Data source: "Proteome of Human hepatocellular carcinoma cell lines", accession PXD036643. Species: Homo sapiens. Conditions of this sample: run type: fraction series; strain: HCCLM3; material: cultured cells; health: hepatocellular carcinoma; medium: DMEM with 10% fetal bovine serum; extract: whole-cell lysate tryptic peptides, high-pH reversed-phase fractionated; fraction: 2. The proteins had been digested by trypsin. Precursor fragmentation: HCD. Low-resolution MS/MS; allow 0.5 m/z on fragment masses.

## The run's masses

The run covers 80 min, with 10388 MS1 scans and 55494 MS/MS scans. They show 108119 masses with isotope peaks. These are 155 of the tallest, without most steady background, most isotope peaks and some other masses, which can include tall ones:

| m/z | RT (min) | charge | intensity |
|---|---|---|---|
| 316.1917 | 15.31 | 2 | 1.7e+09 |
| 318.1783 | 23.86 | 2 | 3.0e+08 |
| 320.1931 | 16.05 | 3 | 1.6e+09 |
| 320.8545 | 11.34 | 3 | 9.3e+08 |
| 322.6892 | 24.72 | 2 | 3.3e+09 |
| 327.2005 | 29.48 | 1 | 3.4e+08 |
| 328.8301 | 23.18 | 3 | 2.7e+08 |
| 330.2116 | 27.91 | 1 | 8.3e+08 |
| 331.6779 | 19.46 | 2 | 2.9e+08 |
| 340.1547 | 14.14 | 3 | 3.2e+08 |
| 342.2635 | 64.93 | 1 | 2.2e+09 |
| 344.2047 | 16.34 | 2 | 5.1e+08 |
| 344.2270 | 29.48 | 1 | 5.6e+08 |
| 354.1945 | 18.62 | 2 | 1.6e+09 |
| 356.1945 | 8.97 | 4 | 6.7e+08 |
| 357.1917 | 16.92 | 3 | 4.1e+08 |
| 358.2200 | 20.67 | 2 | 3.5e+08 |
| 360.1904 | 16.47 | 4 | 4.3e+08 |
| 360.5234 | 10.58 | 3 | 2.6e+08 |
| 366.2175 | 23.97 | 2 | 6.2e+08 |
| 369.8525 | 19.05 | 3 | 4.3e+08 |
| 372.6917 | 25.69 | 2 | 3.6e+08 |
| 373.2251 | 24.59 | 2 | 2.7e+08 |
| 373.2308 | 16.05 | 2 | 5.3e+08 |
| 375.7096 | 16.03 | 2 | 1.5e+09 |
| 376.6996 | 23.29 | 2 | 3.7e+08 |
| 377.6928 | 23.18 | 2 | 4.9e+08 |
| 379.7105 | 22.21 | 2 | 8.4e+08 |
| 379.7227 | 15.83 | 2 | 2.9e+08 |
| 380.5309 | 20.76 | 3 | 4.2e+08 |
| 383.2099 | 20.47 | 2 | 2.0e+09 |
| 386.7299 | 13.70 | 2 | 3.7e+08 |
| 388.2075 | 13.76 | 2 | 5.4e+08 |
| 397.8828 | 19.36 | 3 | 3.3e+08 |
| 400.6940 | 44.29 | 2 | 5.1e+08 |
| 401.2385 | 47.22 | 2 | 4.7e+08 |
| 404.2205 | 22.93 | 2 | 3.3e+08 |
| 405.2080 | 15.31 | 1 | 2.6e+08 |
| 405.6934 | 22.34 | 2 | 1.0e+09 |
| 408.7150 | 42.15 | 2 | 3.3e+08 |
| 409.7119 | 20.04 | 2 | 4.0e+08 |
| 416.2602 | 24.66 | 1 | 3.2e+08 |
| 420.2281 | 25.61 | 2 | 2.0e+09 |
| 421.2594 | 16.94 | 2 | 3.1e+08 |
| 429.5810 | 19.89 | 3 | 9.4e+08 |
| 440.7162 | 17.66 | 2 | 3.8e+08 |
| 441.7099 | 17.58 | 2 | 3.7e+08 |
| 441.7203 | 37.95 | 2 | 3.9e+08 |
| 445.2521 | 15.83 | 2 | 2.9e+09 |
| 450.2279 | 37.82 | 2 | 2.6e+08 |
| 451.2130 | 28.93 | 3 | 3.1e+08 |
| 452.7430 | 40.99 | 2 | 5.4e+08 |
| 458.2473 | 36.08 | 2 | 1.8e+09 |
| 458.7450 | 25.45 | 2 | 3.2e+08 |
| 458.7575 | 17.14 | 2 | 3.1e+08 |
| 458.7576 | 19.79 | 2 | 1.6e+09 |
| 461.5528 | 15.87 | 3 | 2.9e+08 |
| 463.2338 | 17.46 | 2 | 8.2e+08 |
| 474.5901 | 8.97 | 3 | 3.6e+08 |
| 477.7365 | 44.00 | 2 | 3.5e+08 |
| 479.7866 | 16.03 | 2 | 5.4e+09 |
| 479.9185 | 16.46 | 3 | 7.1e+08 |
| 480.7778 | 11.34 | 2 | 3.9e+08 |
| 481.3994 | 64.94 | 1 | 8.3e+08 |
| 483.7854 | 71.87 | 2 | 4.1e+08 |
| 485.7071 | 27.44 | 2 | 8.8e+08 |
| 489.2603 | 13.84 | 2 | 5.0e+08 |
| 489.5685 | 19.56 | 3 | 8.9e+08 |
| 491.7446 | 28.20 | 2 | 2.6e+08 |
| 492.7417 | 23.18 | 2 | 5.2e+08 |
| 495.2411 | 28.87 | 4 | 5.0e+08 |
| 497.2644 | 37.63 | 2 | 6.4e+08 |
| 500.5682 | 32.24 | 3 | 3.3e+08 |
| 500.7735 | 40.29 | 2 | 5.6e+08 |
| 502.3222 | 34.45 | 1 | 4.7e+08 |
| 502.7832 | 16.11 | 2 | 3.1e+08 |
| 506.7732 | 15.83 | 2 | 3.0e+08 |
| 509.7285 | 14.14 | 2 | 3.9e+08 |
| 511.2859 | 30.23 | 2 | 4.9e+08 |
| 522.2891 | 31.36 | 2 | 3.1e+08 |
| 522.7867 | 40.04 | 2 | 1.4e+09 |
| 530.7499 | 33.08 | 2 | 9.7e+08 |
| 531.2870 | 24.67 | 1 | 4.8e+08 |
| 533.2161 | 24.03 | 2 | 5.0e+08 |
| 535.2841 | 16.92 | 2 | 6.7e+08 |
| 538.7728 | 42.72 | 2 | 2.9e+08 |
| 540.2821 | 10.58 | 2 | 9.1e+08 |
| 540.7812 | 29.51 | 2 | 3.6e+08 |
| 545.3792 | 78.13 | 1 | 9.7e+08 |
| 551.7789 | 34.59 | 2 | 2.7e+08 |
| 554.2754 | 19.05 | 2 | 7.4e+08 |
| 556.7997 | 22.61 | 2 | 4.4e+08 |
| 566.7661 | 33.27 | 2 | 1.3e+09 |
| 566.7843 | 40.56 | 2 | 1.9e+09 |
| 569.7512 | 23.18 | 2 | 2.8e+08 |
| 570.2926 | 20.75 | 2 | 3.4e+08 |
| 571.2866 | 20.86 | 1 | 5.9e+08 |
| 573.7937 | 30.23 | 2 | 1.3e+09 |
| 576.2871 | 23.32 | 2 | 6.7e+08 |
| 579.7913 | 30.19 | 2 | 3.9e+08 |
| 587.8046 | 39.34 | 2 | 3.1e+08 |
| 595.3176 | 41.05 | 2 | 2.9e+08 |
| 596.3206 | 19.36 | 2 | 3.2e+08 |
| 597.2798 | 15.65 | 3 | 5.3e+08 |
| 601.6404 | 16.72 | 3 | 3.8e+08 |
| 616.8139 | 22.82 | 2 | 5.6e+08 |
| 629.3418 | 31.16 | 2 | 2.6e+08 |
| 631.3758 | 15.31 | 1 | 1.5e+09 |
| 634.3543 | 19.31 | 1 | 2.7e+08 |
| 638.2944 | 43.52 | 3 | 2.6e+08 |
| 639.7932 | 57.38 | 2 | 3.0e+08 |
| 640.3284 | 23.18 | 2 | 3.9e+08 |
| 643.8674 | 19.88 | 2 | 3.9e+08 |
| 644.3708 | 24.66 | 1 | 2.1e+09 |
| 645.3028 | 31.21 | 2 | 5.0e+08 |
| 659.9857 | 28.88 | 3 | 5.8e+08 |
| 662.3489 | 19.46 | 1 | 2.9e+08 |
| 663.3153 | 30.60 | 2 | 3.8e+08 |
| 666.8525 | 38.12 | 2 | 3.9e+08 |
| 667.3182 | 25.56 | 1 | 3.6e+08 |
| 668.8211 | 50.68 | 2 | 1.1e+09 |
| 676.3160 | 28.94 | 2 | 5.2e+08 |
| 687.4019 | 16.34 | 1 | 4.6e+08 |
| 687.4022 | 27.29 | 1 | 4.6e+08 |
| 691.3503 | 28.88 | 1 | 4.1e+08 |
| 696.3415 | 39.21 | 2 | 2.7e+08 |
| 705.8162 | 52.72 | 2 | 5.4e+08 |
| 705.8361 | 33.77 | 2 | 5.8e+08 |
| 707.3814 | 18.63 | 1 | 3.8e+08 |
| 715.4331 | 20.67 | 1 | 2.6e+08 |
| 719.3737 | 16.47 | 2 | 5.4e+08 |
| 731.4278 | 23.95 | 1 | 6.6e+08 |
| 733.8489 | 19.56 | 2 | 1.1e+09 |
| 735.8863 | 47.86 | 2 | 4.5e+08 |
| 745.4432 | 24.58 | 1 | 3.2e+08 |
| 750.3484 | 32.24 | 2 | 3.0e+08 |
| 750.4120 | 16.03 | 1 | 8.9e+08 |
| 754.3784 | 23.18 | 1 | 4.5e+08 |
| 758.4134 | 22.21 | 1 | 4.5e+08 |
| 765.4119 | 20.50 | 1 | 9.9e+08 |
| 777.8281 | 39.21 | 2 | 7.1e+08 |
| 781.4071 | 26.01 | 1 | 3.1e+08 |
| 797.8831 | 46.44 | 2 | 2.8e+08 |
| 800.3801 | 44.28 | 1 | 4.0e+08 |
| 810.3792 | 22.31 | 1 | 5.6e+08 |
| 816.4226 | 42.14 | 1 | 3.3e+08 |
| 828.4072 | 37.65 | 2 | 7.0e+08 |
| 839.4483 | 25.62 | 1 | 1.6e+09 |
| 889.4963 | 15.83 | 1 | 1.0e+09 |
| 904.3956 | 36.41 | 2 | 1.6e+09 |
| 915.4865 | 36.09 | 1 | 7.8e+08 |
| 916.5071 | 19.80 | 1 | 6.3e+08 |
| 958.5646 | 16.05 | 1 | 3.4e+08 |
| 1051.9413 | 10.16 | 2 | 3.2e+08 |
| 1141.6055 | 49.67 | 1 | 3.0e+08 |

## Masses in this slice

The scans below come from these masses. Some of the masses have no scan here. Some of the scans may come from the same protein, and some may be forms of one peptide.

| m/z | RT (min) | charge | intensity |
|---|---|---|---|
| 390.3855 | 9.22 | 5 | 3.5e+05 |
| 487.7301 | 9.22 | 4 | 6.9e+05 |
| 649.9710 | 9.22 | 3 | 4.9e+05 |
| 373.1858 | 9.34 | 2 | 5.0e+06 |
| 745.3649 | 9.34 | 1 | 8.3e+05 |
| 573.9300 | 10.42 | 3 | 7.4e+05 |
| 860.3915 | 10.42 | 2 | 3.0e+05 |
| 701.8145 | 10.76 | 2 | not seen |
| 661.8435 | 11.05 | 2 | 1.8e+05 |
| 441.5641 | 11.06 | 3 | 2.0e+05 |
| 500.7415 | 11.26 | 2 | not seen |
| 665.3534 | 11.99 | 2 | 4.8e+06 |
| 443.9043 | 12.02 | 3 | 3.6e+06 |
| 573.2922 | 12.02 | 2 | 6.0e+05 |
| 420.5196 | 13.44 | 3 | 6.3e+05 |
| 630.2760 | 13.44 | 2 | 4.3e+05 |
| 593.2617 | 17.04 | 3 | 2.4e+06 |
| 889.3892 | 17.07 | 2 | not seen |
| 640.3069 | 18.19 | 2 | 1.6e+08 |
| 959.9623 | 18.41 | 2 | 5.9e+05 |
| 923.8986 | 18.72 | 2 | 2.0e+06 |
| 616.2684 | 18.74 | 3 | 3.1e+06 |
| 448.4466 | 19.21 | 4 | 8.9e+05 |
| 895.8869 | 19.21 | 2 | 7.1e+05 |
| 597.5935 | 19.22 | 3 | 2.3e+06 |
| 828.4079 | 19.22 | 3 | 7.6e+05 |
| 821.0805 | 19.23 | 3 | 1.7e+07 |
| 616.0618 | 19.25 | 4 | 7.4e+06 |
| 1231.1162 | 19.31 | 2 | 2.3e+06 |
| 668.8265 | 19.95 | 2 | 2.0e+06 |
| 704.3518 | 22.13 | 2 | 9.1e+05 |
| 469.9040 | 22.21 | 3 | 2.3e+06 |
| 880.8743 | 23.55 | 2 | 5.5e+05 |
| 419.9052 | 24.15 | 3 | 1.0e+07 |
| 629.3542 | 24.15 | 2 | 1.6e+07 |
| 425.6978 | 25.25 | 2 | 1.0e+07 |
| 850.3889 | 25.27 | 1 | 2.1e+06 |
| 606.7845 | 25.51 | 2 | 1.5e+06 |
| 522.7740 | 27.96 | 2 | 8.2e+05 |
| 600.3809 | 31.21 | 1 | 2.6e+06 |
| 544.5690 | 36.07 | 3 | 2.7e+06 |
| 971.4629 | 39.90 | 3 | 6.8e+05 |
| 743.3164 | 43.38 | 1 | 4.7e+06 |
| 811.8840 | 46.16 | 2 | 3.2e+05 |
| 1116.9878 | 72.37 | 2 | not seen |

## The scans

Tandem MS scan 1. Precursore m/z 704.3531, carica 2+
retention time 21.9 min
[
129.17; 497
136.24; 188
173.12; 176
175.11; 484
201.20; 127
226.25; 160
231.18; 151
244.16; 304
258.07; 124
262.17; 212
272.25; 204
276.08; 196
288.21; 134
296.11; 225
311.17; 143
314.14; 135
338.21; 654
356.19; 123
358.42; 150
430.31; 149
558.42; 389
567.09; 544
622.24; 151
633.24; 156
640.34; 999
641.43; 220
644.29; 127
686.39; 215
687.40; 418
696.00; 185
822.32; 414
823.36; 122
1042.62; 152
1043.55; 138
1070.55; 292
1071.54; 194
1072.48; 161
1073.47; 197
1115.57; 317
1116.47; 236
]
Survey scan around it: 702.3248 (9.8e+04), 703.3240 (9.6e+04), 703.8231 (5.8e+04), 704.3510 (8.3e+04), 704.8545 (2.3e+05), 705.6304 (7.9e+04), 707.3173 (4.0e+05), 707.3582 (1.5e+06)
First choice: KFPGRPEEEYR (99%)
Identified fragments: 175.11: y(1) +R, 338.21: y(2) +Y, 822.32: y(6), 567.09: y(9)++ +PGR, 640.34: y(10)++ +F, 276.08: b(2) +KF, 430.31: b(4) +PG, 1070.55: b(9), 258.07: b(2)-H2O, 356.19: b(3)-NH3, 823.36: y(6) isotope, 1071.54: b(9) isotope

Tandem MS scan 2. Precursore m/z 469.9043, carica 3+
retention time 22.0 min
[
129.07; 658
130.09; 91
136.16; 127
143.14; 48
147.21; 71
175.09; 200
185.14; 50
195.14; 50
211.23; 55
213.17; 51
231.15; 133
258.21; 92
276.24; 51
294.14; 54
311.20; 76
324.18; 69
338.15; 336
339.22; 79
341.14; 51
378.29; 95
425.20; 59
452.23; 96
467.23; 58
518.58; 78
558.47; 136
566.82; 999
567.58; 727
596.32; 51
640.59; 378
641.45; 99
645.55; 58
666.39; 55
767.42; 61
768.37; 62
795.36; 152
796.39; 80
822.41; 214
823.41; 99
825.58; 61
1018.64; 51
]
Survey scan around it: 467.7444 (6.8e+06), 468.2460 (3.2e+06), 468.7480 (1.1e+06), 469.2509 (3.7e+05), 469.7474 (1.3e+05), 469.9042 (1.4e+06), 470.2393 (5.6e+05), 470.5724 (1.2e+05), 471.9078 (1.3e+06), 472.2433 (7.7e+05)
Same neutral mass as scan 1, in a different charge state and at about the same time. The peaks in common include that scan's b(2), y(1), y(2), y(6), y(9)++ and y(10)++.
First choice: KFPGRPEEEYR (99%)
Identified fragments: 175.09: y(1) +R, 338.15: y(2) +Y, 467.23: y(3) +E, 596.32: y(4) +E, 822.41: y(6) +PE, 518.58: y(8)++ +GR, 566.82: y(9)++ +P, 378.29: y(9)+++, 640.59: y(10)++ +F, 276.24: b(2) +KF, 258.21: b(2)-H2O, 666.39: b(6)-NH3, 795.36: b(7)-NH3, 136.16: Y immonium, 796.39: b(7)-NH3 isotope, 823.41: y(6) isotope

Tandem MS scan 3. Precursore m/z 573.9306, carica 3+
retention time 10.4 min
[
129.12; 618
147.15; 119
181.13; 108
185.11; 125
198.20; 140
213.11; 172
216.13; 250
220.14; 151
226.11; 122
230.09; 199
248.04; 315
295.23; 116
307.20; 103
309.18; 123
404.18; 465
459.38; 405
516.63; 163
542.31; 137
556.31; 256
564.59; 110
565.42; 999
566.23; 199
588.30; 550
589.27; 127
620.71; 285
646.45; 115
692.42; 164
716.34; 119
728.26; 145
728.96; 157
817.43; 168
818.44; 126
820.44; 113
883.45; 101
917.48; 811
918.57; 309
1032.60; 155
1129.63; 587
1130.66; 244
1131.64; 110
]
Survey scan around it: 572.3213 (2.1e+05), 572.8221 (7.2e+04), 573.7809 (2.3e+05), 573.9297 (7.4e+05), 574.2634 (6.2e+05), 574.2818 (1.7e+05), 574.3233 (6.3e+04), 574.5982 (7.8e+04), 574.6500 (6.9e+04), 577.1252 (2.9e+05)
First choice: SC(+57.02)QSQPSQTKPSPC(+57.02)K (99%)
Identified fragments: 147.15: y(1) +K, 307.20: y(2) +C(+57.02), 404.18: y(3) +P, 588.30: y(5) +PS, 716.34: y(6) +K, 817.43: y(7) +T, 1032.60: y(9) +SQ, 516.63: y(9)++, 1129.63: y(10) +P, 565.42: y(10)++, 248.04: b(2) +SC(+57.02), 129.12: y(1)-H2O, 556.31: y(10)-H2O++, 230.09: b(2)-H2O, 220.14: a(2), 589.27: y(5) isotope, 1130.66: y(10) isotope

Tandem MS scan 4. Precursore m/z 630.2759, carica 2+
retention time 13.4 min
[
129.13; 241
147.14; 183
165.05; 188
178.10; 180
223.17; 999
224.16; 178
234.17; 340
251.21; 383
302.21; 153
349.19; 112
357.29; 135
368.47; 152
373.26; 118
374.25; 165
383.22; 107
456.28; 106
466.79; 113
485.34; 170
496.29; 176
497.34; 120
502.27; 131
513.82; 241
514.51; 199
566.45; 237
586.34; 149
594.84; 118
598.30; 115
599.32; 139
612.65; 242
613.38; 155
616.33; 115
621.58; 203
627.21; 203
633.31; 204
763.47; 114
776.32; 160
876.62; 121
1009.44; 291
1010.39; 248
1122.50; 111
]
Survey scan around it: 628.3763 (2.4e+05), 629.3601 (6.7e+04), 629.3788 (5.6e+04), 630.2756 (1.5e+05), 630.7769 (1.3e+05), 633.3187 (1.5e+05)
First choice: HIC(+57.02)SEHFDSK (99%)
Identified fragments: 147.14: y(1) +K, 234.17: y(2) +S, 349.19: y(3) +D, 496.29: y(4) +F, 633.31: y(5) +H, 1009.44: y(8) +C(+57.02)SE, 1122.50: y(9) +I, 251.21: b(2) +HI, 627.21: b(5) +C(+57.02)SE, 456.28: b(7)++ +HF, 513.82: b(8)++ +D, 129.13: y(1)-H2O, 616.33: y(5)-NH3, 223.17: a(2), 383.22: a(3), 599.32: a(5), 621.58: prec-H2O++

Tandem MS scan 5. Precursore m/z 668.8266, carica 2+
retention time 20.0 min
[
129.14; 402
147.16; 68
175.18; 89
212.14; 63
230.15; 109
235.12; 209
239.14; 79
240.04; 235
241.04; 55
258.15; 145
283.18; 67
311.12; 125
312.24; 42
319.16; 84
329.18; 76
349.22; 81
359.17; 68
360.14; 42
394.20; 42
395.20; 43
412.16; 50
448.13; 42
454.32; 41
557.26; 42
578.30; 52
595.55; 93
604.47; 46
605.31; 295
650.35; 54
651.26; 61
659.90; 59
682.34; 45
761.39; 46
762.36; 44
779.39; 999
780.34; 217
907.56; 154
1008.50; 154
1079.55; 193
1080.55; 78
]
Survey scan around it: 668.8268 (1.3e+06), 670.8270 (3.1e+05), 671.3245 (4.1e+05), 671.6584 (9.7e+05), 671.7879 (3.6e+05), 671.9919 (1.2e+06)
First choice: (+42.01)-NTNDAKEYLAR (85%)
Identified fragments: 175.18: y(1) +R, 359.17: y(3) +LA, 651.26: y(5) +EY, 779.39: y(6) +K, 1079.55: y(9) +NDA, 258.15: b(2) +(+42.01)-NT, 761.39: y(6)-H2O, 240.04: b(2)-H2O, 129.14: a(1), 230.15: a(2), 659.90: prec-H2O++, 780.34: y(6) isotope, 1080.55: y(9) isotope

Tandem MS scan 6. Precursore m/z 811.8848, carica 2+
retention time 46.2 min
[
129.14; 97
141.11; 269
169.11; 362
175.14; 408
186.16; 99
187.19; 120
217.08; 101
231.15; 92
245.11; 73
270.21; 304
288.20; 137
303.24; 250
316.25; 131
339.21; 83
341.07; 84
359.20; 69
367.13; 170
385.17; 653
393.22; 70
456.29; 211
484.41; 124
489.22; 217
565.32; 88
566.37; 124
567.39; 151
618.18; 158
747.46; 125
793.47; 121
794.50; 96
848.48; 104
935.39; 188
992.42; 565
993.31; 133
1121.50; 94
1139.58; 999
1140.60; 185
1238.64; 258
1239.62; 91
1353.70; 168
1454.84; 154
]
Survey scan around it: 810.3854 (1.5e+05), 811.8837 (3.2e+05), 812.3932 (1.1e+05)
First choice: PATDVFGSTEEGEKR (99%)
Identified fragments: 175.14: y(1) +R, 303.24: y(2) +K, 489.22: y(4) +GE, 747.46: y(6) +EE, 848.48: y(7) +T, 935.39: y(8) +S, 992.42: y(9) +G, 1139.58: y(10) +F, 1238.64: y(11) +V, 1353.70: y(12) +D, 1454.84: y(13) +T, 169.11: b(2) +PA, 270.21: b(3) +T, 385.17: b(4) +D, 484.41: b(5) +V, 1121.50: y(10)-H2O, 367.13: b(4)-H2O, 141.11: a(2), 456.29: a(5), 993.31: y(9) isotope, 1140.60: y(10) isotope, 1239.62: y(11) isotope

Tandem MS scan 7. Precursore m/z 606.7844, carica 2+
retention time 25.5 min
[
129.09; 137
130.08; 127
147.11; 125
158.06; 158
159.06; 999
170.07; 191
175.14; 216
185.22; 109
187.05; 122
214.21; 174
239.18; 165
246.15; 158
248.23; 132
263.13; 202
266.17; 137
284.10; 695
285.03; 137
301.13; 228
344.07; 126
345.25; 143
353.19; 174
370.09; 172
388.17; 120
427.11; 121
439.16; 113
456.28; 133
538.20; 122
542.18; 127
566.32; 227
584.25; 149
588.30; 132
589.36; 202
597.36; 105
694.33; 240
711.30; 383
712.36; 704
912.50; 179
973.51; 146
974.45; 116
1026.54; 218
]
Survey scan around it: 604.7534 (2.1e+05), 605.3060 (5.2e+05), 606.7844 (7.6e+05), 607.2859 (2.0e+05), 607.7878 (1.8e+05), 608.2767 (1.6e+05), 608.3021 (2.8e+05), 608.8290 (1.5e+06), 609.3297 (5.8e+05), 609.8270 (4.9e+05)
First choice: WNSLPSEN(+0.98)HK (95%)
Identified fragments: 147.11: y(1) +K, 712.36: y(6), 912.50: y(8) +SL, 1026.54: y(9) +N, 301.13: b(2) +WN, 388.17: b(3) +S, 129.09: y(1)-H2O, 266.17: y(2)-H2O, 694.33: y(6)-H2O, 370.09: b(3)-H2O, 284.10: b(2)-NH3 or y(2)

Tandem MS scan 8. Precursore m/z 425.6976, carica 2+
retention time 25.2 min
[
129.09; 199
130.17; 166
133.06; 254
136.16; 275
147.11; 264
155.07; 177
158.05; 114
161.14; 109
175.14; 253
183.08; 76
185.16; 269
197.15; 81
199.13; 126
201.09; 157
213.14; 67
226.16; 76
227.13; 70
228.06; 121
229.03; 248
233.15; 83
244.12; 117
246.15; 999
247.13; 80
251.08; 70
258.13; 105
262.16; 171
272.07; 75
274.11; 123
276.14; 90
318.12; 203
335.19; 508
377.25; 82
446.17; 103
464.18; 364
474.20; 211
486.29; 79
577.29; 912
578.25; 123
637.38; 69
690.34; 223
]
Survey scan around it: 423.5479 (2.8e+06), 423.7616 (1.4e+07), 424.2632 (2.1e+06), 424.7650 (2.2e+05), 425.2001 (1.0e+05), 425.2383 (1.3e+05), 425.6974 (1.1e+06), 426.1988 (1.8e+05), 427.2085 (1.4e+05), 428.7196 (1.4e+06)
First choice: DLASSDSR (95%)
Identified fragments: 175.14: y(1) +R, 262.16: y(2) +S, 377.25: y(3) +D, 464.18: y(4) +S, 276.14: y(5)++ +S, 229.03: b(2) +DL, 474.20: b(5) +ASS, 158.05: y(1)-NH3, 244.12: y(2)-H2O, 201.09: a(2), 272.07: a(3), 446.17: y(4)-H2O or a(5)

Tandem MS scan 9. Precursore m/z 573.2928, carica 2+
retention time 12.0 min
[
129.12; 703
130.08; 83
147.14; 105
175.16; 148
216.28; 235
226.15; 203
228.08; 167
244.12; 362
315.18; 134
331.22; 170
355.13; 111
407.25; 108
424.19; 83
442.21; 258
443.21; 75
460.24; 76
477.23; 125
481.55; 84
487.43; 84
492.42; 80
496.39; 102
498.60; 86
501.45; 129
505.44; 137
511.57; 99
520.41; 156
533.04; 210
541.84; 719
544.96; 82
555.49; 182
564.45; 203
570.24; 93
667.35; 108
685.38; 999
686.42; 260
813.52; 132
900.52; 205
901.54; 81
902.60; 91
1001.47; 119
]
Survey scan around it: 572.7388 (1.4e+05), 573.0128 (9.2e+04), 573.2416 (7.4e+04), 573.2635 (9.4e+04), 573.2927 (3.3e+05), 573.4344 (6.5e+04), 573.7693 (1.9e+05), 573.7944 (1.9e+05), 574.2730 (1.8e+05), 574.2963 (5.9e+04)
First choice: GSTSKPQESPK (99%)
Identified fragments: 147.14: y(1) +K, 244.12: y(2) +P, 331.22: y(3) +S, 460.24: y(4) +E, 685.38: y(6) +PQ, 813.52: y(7) +K, 407.25: y(7)++, 900.52: y(8) +S, 1001.47: y(9) +T, 501.45: y(9)++, 544.96: y(10)++ +S, 686.42: b(7), 129.12: y(1)-H2O, 226.15: y(2)-H2O, 442.21: y(4)-H2O, 667.35: y(6)-H2O, 228.08: b(3)-H2O, 315.18: b(4)-H2O, 564.45: prec-H2O++, 901.54: y(8) isotope

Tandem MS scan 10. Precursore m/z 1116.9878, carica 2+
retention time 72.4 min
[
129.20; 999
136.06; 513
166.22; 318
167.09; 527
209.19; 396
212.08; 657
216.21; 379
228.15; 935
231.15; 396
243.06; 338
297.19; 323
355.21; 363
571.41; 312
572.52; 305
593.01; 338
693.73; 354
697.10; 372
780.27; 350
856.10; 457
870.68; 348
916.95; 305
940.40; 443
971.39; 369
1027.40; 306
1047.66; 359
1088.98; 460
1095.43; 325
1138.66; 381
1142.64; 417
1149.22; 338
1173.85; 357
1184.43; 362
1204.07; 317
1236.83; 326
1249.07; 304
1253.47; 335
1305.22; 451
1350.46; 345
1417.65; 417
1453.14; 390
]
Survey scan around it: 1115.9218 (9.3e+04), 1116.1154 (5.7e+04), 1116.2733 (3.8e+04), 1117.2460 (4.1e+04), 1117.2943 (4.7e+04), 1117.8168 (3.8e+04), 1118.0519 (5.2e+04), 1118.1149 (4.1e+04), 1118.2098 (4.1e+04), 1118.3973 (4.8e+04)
First choice: no peptide assigned

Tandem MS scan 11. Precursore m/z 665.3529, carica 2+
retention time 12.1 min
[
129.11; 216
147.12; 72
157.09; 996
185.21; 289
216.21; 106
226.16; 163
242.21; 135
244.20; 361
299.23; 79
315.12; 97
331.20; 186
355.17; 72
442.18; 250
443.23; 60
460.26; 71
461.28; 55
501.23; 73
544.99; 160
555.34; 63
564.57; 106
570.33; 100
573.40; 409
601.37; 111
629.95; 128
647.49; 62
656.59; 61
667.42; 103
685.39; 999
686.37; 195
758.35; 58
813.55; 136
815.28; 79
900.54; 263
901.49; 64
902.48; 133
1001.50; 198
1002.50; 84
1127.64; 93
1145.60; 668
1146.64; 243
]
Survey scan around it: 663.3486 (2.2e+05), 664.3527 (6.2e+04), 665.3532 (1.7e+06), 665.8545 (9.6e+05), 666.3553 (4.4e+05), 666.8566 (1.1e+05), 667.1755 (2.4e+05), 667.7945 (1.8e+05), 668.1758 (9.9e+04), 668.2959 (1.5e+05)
Compared with scan 9, the neutral mass is about 184.12 Da heavier. The two peak together, so the shorter may have broken off the longer in the ion source. The peaks in common include scan 9's y(3), y(4), y(6), y(7), y(8), y(9), y(9)++ and y(10)++.
First choice: AIGSTSKPQESPK (99%)
Identified fragments: 147.12: y(1) +K, 244.20: y(2) +P, 331.20: y(3) +S, 460.26: y(4) +E, 685.39: y(6) +PQ, 813.55: y(7) +K, 900.54: y(8) +S, 1001.50: y(9) +T, 501.23: y(9)++, 544.99: y(10)++ +S, 1145.60: y(11) +G, 573.40: y(11)++, 629.95: y(12)++ +I, 185.21: b(2) +AI, 242.21: b(3) +G, 129.11: y(1)-H2O, 226.16: y(2)-H2O, 570.33: y(5)-H2O, 667.42: y(6)-H2O, 1127.64: y(11)-H2O, 157.09: a(2), 656.59: prec-H2O++, 686.37: y(6) isotope, 901.49: y(8) isotope, 1002.50: y(9) isotope, 1146.64: y(11) isotope

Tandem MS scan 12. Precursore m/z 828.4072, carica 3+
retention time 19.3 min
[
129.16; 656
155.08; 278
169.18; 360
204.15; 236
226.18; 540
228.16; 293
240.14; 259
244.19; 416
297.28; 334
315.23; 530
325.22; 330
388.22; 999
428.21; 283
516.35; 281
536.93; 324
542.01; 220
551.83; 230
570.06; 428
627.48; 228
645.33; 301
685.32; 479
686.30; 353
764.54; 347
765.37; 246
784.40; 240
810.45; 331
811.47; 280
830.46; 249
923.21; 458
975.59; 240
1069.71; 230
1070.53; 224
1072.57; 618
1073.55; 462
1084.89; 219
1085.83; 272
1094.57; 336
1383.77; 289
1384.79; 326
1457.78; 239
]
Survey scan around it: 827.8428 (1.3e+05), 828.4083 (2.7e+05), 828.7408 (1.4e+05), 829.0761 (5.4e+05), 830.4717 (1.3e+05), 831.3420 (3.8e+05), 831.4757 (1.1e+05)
First choice: unknown

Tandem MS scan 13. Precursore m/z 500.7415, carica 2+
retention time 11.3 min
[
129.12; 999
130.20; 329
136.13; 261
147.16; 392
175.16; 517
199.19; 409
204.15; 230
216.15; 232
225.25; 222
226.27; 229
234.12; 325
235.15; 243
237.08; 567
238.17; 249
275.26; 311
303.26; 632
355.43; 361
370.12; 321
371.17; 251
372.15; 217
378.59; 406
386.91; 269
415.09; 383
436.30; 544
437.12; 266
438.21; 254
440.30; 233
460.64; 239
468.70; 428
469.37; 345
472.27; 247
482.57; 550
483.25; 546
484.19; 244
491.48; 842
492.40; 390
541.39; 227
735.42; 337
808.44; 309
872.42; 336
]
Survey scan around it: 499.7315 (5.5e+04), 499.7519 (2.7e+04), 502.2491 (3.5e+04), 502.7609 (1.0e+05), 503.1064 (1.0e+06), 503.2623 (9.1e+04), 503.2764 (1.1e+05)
First choice: KEM(+15.99)ASGFSK (99%)
Identified fragments: 147.16: y(1) +K, 234.12: y(2) +S, 872.42: y(8), 129.12: y(1)-H2O, 216.15: y(2)-H2O, 491.48: prec-H2O++

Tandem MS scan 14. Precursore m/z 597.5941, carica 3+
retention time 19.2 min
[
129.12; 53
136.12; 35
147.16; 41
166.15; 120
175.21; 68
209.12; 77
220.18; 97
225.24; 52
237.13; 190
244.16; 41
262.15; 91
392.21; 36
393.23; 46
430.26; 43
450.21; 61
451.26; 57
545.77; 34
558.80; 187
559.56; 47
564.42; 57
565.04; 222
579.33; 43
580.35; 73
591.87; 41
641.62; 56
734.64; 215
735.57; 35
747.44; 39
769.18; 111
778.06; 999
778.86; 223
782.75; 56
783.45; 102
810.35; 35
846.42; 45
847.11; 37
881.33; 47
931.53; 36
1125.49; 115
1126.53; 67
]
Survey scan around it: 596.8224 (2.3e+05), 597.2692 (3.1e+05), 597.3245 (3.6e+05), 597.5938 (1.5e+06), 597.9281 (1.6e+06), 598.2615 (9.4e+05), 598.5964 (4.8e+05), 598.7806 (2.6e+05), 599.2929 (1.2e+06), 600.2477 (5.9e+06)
First choice: VHSGERPFAC(+57.02)EEC(+57.02)GR (99%)
Identified fragments: 175.21: y(1) +R, 392.21: y(3) +C(+57.02)G, 810.35: y(6) +C(+57.02)EE, 881.33: y(7) +A, 1125.49: y(9) +PF, 641.62: y(10)++ +R, 734.64: y(12)++ +GE, 778.06: y(13)++ +S, 846.42: y(14)++ +H, 565.04: y(14)+++, 237.13: b(2) +VH, 558.80: y(14)-H2O+++, 220.18: b(2)-NH3, 209.12: a(2), 769.18: y(13)-H2O++ or y(13)-NH3++, 591.87: prec-H2O+++, 1126.53: y(9) isotope

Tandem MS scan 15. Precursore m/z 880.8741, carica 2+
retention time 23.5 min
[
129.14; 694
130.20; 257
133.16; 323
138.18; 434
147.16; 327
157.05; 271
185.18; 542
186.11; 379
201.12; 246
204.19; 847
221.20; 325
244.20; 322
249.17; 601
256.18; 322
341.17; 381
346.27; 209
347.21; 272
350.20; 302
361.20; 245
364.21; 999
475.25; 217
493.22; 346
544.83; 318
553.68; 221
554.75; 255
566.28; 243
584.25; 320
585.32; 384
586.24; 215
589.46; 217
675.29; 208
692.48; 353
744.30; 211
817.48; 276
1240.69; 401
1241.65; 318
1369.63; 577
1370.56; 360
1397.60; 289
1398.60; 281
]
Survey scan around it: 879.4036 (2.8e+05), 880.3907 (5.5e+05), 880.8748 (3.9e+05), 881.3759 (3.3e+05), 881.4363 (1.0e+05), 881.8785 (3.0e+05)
First choice: (-17.03)-QHTGERPFTC(+57.02)AEC(+57.02)GK (99%)
Identified fragments: 147.16: y(1) +K, 204.19: y(2) +G, 364.21: y(3) +C(+57.02), 493.22: y(4) +E, 249.17: b(2) +(-17.03)-QH, 350.20: b(3) +T, 692.48: b(6) +GER, 1397.60: b(12), 129.14: y(1)-H2O, 346.27: y(3)-H2O, 347.21: y(3)-NH3, 475.25: y(4)-H2O, 675.29: b(6)-NH3, 221.20: a(2), 1398.60: b(12) isotope

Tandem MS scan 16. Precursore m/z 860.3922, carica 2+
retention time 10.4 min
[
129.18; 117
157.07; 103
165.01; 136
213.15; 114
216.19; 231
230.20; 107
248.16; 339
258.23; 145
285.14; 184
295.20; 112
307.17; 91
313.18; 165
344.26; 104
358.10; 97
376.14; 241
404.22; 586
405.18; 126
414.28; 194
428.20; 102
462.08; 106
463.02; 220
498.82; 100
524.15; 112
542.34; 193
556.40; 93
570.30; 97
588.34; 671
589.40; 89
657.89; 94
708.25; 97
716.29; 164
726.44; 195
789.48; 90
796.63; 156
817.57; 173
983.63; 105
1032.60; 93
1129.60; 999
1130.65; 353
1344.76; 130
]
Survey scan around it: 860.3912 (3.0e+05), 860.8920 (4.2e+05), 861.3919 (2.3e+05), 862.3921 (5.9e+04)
The same neutral mass as scan 3, in a different charge state and at about the same time. Shared peaks include scan 3's b(2), y(2), y(3), y(5), y(6), y(7), y(9) and y(10).
First choice: SC(+57.02)QSQPSQTKPSPC(+57.02)K (99%)
Identified fragments: 307.17: y(2) +C(+57.02)K, 404.22: y(3) +P, 588.34: y(5) +PS, 716.29: y(6) +K, 817.57: y(7) +T, 1032.60: y(9) +SQ, 1129.60: y(10) +P, 1344.76: y(12) +SQ, 248.16: b(2) +SC(+57.02), 376.14: b(3) +Q, 463.02: b(4) +S, 129.18: y(1)-H2O, 570.30: y(5)-H2O, 556.40: y(10)-H2O++, 230.20: b(2)-H2O, 358.10: b(3)-H2O, 405.18: y(3) isotope, 589.40: y(5) isotope, 1130.65: y(10) isotope

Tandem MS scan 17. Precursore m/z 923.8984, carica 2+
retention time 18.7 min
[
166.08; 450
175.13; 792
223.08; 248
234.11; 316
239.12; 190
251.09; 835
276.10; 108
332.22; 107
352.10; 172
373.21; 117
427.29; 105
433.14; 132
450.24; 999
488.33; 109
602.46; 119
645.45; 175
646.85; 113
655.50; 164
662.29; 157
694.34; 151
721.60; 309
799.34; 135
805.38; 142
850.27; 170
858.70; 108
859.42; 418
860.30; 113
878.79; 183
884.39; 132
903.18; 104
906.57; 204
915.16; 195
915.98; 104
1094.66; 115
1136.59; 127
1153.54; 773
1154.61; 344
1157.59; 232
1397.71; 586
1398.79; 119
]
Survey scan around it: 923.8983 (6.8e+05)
First choice: IHTGERPYAC(+57.02)PDC(+57.02)DR (99%)
Identified fragments: 175.13: y(1) +R, 450.24: y(3) +C(+57.02)D, 662.29: y(5) +PD, 1153.54: y(9), 655.50: y(10)++ +R, 251.09: b(2) +IH, 352.10: b(3) +T, 694.34: b(6) +GER, 1397.71: b(12), 433.14: y(3)-NH3, 805.38: y(6)-NH3, 223.08: a(2), 1157.59: a(10), 915.16: prec-H2O++, 1154.61: y(9) isotope, 1398.79: b(12) isotope

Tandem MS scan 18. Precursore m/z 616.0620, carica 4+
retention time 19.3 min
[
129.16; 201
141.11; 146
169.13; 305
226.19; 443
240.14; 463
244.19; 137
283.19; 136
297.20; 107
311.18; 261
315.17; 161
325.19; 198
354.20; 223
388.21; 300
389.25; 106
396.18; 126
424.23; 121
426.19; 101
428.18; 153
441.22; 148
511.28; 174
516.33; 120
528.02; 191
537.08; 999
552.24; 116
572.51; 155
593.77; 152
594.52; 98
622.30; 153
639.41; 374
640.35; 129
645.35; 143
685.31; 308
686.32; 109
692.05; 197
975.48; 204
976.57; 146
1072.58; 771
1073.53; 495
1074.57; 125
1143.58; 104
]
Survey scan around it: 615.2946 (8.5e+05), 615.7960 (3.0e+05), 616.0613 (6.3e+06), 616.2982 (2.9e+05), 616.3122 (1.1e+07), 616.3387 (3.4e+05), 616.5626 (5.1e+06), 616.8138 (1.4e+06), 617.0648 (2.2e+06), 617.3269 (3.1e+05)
First choice: DKAPVQPQQSPAAAPGGTDEKPSGK (90%)
Identified fragments: 388.21: y(4), 516.33: y(5) +K, 645.35: y(6) +E, 975.48: y(10), 1072.58: y(11) +P, 537.08: y(11)++, 1143.58: y(12) +A, 572.51: y(12)++, 692.05: y(15)++ +PAA, 244.19: b(2) +DK, 315.17: b(3) +A, 511.28: b(5) +PV, 639.41: b(6) +Q, 129.16: y(1)-H2O, 226.19: b(2)-H2O, 297.20: b(3)-H2O, 622.30: b(6)-NH3, 389.25: y(4) isotope, 640.35: b(6) isotope, 976.57: y(10) isotope, 1073.53: y(11) isotope

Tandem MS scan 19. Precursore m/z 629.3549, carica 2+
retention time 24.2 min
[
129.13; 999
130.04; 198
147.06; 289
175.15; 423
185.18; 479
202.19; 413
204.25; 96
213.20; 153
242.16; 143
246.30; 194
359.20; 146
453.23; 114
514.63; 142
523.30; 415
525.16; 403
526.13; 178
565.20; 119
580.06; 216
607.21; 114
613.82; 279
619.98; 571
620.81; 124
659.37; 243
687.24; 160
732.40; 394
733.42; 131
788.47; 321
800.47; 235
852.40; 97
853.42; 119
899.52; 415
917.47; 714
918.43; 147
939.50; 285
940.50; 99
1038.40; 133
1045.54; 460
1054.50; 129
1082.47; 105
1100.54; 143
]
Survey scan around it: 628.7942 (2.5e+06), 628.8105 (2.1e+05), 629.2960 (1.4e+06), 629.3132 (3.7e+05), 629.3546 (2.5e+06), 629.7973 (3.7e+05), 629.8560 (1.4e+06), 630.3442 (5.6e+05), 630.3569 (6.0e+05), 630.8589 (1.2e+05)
First choice: VLKEEGNELVK (99%)
Identified fragments: 147.06: y(1) +K, 246.30: y(2) +V, 359.20: y(3) +L, 659.37: y(6) +GNE, 788.47: y(7) +E, 917.47: y(8) +E, 1045.54: y(9) +K, 523.30: y(9)++, 580.06: y(10)++ +L, 213.20: b(2) +VL, 899.52: b(8), 129.13: y(1)-H2O, 453.23: b(4)-NH3, 185.18: a(2), 619.98: prec-H2O++, 918.43: y(8) isotope

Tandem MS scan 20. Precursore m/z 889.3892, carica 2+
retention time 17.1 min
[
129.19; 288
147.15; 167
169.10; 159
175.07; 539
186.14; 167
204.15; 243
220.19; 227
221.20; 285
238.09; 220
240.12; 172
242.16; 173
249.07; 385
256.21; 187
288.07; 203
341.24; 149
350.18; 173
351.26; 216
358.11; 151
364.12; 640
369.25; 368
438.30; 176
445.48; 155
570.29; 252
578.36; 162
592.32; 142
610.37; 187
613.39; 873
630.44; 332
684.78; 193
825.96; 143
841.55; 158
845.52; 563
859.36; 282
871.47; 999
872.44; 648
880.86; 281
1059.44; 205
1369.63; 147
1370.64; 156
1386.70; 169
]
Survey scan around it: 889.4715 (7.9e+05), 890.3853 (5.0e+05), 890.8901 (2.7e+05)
Relative to scan 15, this peptide measures about 17.03 Da heavier. Recurring here: that scan's y(1), y(2) and y(3).
First choice: QHTGERPFTC(+57.02)AEC(+57.02)GK (90%)
Identified fragments: 147.15: y(1) +K, 204.15: y(2) +G, 364.12: y(3) +C(+57.02), 613.39: y(10)++, 129.19: y(1)-H2O, 186.14: y(2)-H2O, 249.07: b(2)-NH3, 350.18: b(3)-NH3, 238.09: a(2), 1386.70: a(12)

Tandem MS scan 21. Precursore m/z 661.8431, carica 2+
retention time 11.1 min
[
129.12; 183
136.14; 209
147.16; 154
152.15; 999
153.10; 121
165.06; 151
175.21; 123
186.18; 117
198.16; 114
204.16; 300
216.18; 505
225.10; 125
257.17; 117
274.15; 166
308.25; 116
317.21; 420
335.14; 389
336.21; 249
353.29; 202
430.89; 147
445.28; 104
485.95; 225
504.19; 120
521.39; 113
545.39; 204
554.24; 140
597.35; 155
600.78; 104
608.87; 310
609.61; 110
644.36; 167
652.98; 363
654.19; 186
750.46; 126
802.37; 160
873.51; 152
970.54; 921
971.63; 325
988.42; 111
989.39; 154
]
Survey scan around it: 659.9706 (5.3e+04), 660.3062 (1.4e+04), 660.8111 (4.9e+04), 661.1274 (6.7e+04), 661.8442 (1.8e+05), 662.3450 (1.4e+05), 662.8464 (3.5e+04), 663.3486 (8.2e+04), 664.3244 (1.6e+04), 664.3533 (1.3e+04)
First choice: QSHPATQQQLGK (99%)
Identified fragments: 147.16: y(1) +K, 204.16: y(2) +G, 317.21: y(3) +L, 445.28: y(4) +Q, 802.37: y(7) +TQQ, 873.51: y(8) +A, 970.54: y(9) +P, 485.95: y(9)++, 554.24: y(10)++ +H, 216.18: b(2) +QS, 353.29: b(3) +H, 521.39: b(5) +PA, 750.46: b(7) +TQ, 129.12: y(1)-H2O, 186.18: y(2)-H2O, 198.16: b(2)-H2O, 335.14: b(3)-H2O, 504.19: b(5)-NH3, 988.42: b(9)-H2O, 989.39: b(9)-NH3, 652.98: prec-H2O++, 971.63: y(9) isotope

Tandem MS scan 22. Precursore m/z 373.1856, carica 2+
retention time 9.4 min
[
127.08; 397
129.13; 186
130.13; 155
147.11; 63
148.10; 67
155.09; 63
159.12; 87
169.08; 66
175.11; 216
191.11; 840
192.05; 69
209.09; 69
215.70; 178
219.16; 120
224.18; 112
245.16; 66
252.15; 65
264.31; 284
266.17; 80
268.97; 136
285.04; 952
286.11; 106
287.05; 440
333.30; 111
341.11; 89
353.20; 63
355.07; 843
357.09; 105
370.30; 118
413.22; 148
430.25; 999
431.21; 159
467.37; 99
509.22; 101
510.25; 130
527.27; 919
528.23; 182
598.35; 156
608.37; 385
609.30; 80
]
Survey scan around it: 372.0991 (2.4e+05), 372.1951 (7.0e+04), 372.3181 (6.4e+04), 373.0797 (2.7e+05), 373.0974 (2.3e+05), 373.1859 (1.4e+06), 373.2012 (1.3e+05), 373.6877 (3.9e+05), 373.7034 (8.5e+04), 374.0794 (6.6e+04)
First choice: M(+15.99)APPASR (99%)
Identified fragments: 175.11: y(1) +R, 333.30: y(3) +AS, 430.25: y(4) +P, 215.70: y(4)++, 527.27: y(5) +P, 264.31: y(5)++, 598.35: y(6) +A, 219.16: b(2) +M(+15.99)A, 413.22: b(4) +PP, 245.16: y(2)-NH3, 510.25: y(5)-NH3, 191.11: a(2), 431.21: y(4) isotope, 528.23: y(5) isotope

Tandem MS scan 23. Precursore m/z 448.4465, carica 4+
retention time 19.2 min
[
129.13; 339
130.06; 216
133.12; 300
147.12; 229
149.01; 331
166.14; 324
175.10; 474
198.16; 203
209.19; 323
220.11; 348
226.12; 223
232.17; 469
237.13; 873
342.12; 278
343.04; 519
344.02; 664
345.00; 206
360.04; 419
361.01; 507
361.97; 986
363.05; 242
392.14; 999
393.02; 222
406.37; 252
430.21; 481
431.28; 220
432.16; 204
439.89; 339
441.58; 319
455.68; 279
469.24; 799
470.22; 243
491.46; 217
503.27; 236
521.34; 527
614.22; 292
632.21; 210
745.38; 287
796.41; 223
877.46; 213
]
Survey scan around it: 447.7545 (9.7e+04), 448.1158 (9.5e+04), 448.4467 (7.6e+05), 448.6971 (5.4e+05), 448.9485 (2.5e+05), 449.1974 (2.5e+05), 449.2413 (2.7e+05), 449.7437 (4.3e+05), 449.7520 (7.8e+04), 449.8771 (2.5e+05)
Same neutral mass as scan 14, at another charge and at about the same time. Shared peaks include scan 14's b(2), y(1) and y(3).
First choice: VHSGERPFAC(+57.02)EEC(+57.02)GR (99%)
Identified fragments: 175.10: y(1) +R, 232.17: y(2) +G, 392.14: y(3) +C(+57.02), 521.34: y(4) +E, 441.58: y(7)++ +AC(+57.02)E, 237.13: b(2) +VH, 455.68: b(8)++, 491.46: b(9)++ +A, 503.27: y(4)-H2O, 632.21: y(5)-H2O, 745.38: b(7)-H2O, 209.19: a(2), 393.02: y(3) isotope

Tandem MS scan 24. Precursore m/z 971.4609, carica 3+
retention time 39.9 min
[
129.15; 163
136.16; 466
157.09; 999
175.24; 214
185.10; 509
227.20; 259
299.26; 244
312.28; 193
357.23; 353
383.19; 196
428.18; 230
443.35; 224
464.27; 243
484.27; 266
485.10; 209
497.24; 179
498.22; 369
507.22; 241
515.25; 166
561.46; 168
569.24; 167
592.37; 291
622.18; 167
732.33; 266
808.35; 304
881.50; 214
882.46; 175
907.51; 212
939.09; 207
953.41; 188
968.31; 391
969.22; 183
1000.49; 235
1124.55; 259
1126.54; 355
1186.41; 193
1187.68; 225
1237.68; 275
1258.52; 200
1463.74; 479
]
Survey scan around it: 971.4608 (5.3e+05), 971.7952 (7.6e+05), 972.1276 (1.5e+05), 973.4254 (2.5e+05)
First choice: ALEEANALQEGHSVPEINSDTDKSETK (90%)
Identified fragments: 464.27: y(4), 592.37: y(5) +K, 808.35: y(7) +TD, 1124.55: y(10) +NSD, 1237.68: y(11) +I, 1463.74: y(13) +PE, 732.33: y(13)++, 185.10: b(2) +AL, 443.35: b(4) +EE, 1126.54: b(11), 129.15: y(1)-H2O, 157.09: a(2)

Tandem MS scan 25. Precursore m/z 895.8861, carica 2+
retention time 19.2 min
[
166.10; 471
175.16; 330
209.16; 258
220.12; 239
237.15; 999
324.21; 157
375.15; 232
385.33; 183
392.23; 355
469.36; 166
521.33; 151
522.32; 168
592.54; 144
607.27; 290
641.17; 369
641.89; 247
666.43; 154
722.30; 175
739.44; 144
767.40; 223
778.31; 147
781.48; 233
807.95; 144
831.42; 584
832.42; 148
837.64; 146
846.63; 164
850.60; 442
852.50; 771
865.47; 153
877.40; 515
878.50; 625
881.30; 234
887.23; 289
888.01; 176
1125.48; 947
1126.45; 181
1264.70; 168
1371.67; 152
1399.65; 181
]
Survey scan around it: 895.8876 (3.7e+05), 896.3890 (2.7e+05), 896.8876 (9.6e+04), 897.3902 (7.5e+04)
The same neutral mass as scan 23, at another charge and at about the same time. The peaks in common include that scan's b(2), y(1), y(3) and y(4).
First choice: VHSGERPFAC(+57.02)EEC(+57.02)GR (99%)
Identified fragments: 175.16: y(1) +R, 392.23: y(3) +C(+57.02)G, 521.33: y(4) +E, 881.30: y(7) +AC(+57.02)E, 1125.48: y(9) +PF, 641.17: y(10)++ +R, 778.31: y(13)++ +SGE, 846.63: y(14)++ +H, 237.15: b(2) +VH, 324.21: b(3) +S, 666.43: b(6) +GER, 1399.65: b(12), 375.15: y(3)-NH3, 220.12: b(2)-NH3, 209.16: a(2), 1371.67: a(12), 887.23: prec-H2O++, 1126.45: y(9) isotope

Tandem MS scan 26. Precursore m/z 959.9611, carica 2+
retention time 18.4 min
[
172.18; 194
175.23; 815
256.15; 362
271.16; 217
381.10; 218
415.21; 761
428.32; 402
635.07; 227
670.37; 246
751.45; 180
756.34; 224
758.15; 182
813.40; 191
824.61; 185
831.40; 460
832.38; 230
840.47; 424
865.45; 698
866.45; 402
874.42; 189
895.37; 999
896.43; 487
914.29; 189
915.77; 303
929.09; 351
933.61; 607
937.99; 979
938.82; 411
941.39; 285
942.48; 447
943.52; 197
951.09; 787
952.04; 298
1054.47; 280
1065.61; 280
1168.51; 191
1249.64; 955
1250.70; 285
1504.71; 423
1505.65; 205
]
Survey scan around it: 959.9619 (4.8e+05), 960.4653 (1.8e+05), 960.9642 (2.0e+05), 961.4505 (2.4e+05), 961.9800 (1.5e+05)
First choice: GNSRPGTPSAEGGSTSSTLR (90%)
Identified fragments: 175.23: y(1) +R, 751.45: y(7), 865.45: y(9) +GG, 1065.61: y(11) +AE, 1249.64: y(13) +PS, 1504.71: y(16) +PGT, 831.40: y(17)++ +R, 874.42: y(18)++ +S, 172.18: b(2) +GN, 415.21: b(4) +SR, 670.37: b(7) +PGT, 1054.47: b(11), 1168.51: b(13) +GG, 271.16: y(2)-NH3, 951.09: prec-H2O++, 866.45: y(9) isotope, 1250.70: y(13) isotope, 1505.65: y(16) isotope

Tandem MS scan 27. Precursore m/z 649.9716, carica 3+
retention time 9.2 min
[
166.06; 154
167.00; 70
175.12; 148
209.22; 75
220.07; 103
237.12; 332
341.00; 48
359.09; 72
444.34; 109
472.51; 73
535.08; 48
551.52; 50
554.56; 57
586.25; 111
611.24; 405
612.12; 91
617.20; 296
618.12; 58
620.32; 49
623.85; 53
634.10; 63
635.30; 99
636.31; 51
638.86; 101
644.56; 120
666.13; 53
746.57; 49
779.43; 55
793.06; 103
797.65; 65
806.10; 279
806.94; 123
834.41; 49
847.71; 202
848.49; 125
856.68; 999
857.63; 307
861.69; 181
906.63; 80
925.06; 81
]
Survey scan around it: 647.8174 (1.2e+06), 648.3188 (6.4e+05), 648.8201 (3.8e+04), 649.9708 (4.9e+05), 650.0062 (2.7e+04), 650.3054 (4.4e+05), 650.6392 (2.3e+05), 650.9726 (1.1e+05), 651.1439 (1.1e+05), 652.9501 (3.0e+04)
First choice: VHTGERPHQC(+57.02)PEC(+57.02)GKR (98%)
Identified fragments: 175.12: y(1) +R, 746.57: y(6), 906.63: y(7) +C(+57.02), 586.25: y(9)++ +HQ, 806.10: y(13)++, 856.68: y(14)++ +T, 925.06: y(15)++ +H, 617.20: y(15)+++, 237.12: b(2) +VH, 611.24: y(15)-H2O+++, 209.22: a(2)

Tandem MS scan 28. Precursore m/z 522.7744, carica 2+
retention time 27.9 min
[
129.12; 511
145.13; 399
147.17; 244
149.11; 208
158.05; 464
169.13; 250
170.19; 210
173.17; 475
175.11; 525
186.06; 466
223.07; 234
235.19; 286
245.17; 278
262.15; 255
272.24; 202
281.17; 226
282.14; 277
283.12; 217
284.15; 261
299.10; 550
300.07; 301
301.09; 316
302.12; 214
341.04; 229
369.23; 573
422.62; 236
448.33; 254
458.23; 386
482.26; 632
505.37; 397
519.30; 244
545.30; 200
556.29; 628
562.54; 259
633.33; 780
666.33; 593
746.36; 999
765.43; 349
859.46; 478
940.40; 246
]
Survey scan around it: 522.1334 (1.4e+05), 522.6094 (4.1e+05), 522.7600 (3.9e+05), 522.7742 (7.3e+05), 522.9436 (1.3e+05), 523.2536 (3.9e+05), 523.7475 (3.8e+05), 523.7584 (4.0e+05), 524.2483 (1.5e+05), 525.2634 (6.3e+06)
First choice: NALLNAGESR (99%)
Identified fragments: 175.11: y(1) +R, 262.15: y(2) +S, 448.33: y(4) +GE, 519.30: y(5) +A, 633.33: y(6) +N, 746.36: y(7) +L, 859.46: y(8) +L, 186.06: b(2) +NA, 299.10: b(3) +L, 245.17: y(2)-NH3, 169.13: b(2)-NH3, 281.17: b(3)-H2O, 282.14: b(3)-NH3, 765.43: b(8)-H2O, 158.05: a(2)

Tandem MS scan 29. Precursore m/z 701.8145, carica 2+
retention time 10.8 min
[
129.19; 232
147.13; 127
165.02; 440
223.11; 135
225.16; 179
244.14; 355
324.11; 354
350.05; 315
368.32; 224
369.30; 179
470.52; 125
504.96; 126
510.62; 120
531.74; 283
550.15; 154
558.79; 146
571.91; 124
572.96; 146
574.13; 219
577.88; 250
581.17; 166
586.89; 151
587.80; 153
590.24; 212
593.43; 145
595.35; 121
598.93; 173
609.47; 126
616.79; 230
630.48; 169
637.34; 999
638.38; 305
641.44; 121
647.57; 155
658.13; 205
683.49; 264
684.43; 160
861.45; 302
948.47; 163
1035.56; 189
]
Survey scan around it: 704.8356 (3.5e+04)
First choice: VMHSSPSSPSSDGK (90%)
Identified fragments: 147.13: y(1) +K, 590.24: y(6), 861.45: y(9) +PSS, 948.47: y(10) +S, 1035.56: y(11) +S, 586.89: y(12)++ +H, 368.32: b(3) +VMH, 129.19: y(1)-H2O, 350.05: b(3)-H2O

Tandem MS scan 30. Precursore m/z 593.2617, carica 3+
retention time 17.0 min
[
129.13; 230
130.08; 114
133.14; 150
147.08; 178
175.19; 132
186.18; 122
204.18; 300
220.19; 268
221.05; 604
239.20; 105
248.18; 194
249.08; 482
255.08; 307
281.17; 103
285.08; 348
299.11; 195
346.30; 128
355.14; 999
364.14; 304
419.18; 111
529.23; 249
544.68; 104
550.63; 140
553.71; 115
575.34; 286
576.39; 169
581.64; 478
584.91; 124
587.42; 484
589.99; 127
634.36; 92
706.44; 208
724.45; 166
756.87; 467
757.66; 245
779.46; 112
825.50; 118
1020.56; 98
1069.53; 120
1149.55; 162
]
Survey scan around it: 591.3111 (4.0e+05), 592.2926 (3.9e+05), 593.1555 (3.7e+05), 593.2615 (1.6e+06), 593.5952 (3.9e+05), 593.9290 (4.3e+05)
The same neutral mass as scan 20, in a different charge state and at about the same time. Shared peaks include scan 20's y(1), y(2) and y(3).
First choice: QHTGERPFTC(+57.02)AEC(+57.02)GK (99%)
Identified fragments: 147.08: y(1) +K, 204.18: y(2) +G, 364.14: y(3) +C(+57.02), 724.45: y(6) +C(+57.02)AE, 1069.53: y(9) +PFT, 706.44: y(12)++ +GER, 756.87: y(13)++ +T, 550.63: y(14)+++ +H, 355.14: b(6)++, 129.13: y(1)-H2O, 186.18: y(2)-H2O, 248.18: b(2)-H2O, 249.08: b(2)-NH3, 634.36: b(11)-H2O++, 544.68: b(14)+++ or y(14)-H2O+++, 825.50: y(14)++ or y(7), 587.42: prec-H2O+++

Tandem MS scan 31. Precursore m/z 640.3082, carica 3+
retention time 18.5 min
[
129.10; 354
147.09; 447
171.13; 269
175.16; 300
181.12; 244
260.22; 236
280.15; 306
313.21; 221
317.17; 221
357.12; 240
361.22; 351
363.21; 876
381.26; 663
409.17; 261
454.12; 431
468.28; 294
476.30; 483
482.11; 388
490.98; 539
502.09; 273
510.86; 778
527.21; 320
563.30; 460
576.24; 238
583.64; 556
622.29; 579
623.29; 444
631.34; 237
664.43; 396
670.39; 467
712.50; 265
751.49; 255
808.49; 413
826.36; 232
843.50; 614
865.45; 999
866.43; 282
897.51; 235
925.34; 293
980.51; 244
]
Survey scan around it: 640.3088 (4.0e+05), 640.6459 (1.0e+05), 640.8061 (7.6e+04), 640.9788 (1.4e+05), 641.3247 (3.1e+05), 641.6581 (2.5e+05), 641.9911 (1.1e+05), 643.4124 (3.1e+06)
The same neutral mass as scan 26, at another charge and at about the same time. Shared peaks include that scan's b(7), y(1), y(7) and y(9).
First choice: GNSRPGTPSAEGGSTSSTLR (90%)
Identified fragments: 175.16: y(1) +R, 476.30: y(4) +STL, 563.30: y(5) +S, 664.43: y(6) +T, 751.49: y(7) +S, 808.49: y(8) +G, 865.45: y(9) +G, 583.64: y(18)+++, 670.39: b(7), 925.34: b(10) +PSA, 826.36: a(9), 897.51: a(10), 866.43: y(9) isotope

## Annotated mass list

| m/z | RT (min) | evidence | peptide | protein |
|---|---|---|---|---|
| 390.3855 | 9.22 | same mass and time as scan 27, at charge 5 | VHTGERPHQC(+57.02)PEC(+57.02)GKR | REPIN1 |
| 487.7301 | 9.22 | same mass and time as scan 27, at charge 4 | VHTGERPHQC(+57.02)PEC(+57.02)GKR | REPIN1 |
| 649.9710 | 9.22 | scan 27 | VHTGERPHQC(+57.02)PEC(+57.02)GKR | REPIN1 |
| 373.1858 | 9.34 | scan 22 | M(+15.99)APPASR | CHCHD2 (or a close relative) |
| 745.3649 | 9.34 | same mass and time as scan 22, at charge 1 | M(+15.99)APPASR | CHCHD2 (or a close relative) |
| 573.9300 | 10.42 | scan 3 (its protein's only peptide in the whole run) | SC(+57.02)QSQPSQTKPSPC(+57.02)K | CARD6 (rests on one peptide) |
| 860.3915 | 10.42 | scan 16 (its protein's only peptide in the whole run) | SC(+57.02)QSQPSQTKPSPC(+57.02)K | CARD6 (rests on one peptide) |
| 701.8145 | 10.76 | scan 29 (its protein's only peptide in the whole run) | VMHSSPSSPSSDGK | OSBP2 (rests on one peptide) |
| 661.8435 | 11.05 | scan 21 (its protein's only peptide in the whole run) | QSHPATQQQLGK | ASXL2 (rests on one peptide) |
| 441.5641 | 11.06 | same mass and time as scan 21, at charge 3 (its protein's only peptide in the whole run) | QSHPATQQQLGK | ASXL2 (rests on one peptide) |
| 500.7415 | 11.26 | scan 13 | KEM(+15.99)ASGFSK | MBOAT7 |
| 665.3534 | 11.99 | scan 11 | AIGSTSKPQESPK | XRCC1 |
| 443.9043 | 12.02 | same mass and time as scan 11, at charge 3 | AIGSTSKPQESPK | XRCC1 |
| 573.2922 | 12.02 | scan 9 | GSTSKPQESPK | XRCC1 |
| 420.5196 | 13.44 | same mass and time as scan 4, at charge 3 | HIC(+57.02)SEHFDSK | PSMD2 |
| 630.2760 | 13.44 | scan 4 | HIC(+57.02)SEHFDSK | PSMD2 |
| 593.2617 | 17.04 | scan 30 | QHTGERPFTC(+57.02)AEC(+57.02)GK | REPIN1 |
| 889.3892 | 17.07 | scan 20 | QHTGERPFTC(+57.02)AEC(+57.02)GK | REPIN1 |
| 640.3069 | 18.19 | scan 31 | GNSRPGTPSAEGGSTSSTLR | GTF2F1 |
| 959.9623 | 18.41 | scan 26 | GNSRPGTPSAEGGSTSSTLR | GTF2F1 |
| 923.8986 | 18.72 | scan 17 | IHTGERPYAC(+57.02)PDC(+57.02)DR | REPIN1 |
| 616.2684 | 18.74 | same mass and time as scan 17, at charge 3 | IHTGERPYAC(+57.02)PDC(+57.02)DR | REPIN1 |
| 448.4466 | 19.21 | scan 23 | VHSGERPFAC(+57.02)EEC(+57.02)GR | REPIN1 |
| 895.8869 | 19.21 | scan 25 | VHSGERPFAC(+57.02)EEC(+57.02)GR | REPIN1 |
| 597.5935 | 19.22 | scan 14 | VHSGERPFAC(+57.02)EEC(+57.02)GR | REPIN1 |
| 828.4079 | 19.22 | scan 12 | unassigned | - |
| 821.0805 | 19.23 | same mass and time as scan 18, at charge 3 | DKAPVQPQQSPAAAPGGTDEKPSGK | PSMD2 |
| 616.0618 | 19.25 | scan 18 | DKAPVQPQQSPAAAPGGTDEKPSGK | PSMD2 |
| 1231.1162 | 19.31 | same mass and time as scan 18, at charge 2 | DKAPVQPQQSPAAAPGGTDEKPSGK | PSMD2 |
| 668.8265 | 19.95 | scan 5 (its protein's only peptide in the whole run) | (+42.01)-NTNDAKEYLAR | AK5 (rests on one peptide) |
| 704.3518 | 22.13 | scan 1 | KFPGRPEEEYR | ABCF3 |
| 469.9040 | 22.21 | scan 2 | KFPGRPEEEYR | ABCF3 |
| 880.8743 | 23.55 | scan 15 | (-17.03)-QHTGERPFTC(+57.02)AEC(+57.02)GK | REPIN1 |
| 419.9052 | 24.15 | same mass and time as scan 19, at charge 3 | VLKEEGNELVK | TOMM34 |
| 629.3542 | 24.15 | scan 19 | VLKEEGNELVK | TOMM34 |
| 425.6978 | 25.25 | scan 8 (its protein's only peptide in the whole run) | DLASSDSR | ERCC5 (rests on one peptide) |
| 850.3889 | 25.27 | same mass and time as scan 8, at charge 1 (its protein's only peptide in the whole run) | DLASSDSR | ERCC5 (rests on one peptide) |
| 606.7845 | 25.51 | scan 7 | WNSLPSEN(+0.98)HK | TOMM34 |
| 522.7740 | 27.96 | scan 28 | NALLNAGESR | ATR |
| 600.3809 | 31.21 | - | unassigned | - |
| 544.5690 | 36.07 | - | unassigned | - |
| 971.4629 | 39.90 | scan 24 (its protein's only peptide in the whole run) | ALEEANALQEGHSVPEINSDTDKSETK | STK17A (rests on one peptide) |
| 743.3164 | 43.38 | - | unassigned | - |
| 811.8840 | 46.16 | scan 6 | PATDVFGSTEEGEKR | PSMD12 |
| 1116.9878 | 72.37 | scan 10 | unassigned | - |

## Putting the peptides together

- Scans 4 and 18: 2 peptides of 26S proteasome non-ATPase regulatory subunit 2 (PSMD2, Q13200). These scans cover residues 7-31 and 614-623 of its 908 residues.
- Scans 7 and 19: 2 peptides of Mitochondrial import receptor subunit TOM34 (TOMM34, Q15785). These scans cover residues 158-167 and 195-205 of its 309 residues.
- Scans 9 and 11: 2 peptides of DNA repair protein XRCC1 (XRCC1, P18887). These scans cover residues 231-243 of its 633 residues.
- Scans 14, 15, 17, 20, 23, 25, 27 and 30: 4 peptides of DNA-binding protein REPIN1 (REPIN1, Q9BWE0). These scans cover residues 257-272, 396-410, 424-438 and 508-522 of its 567 residues.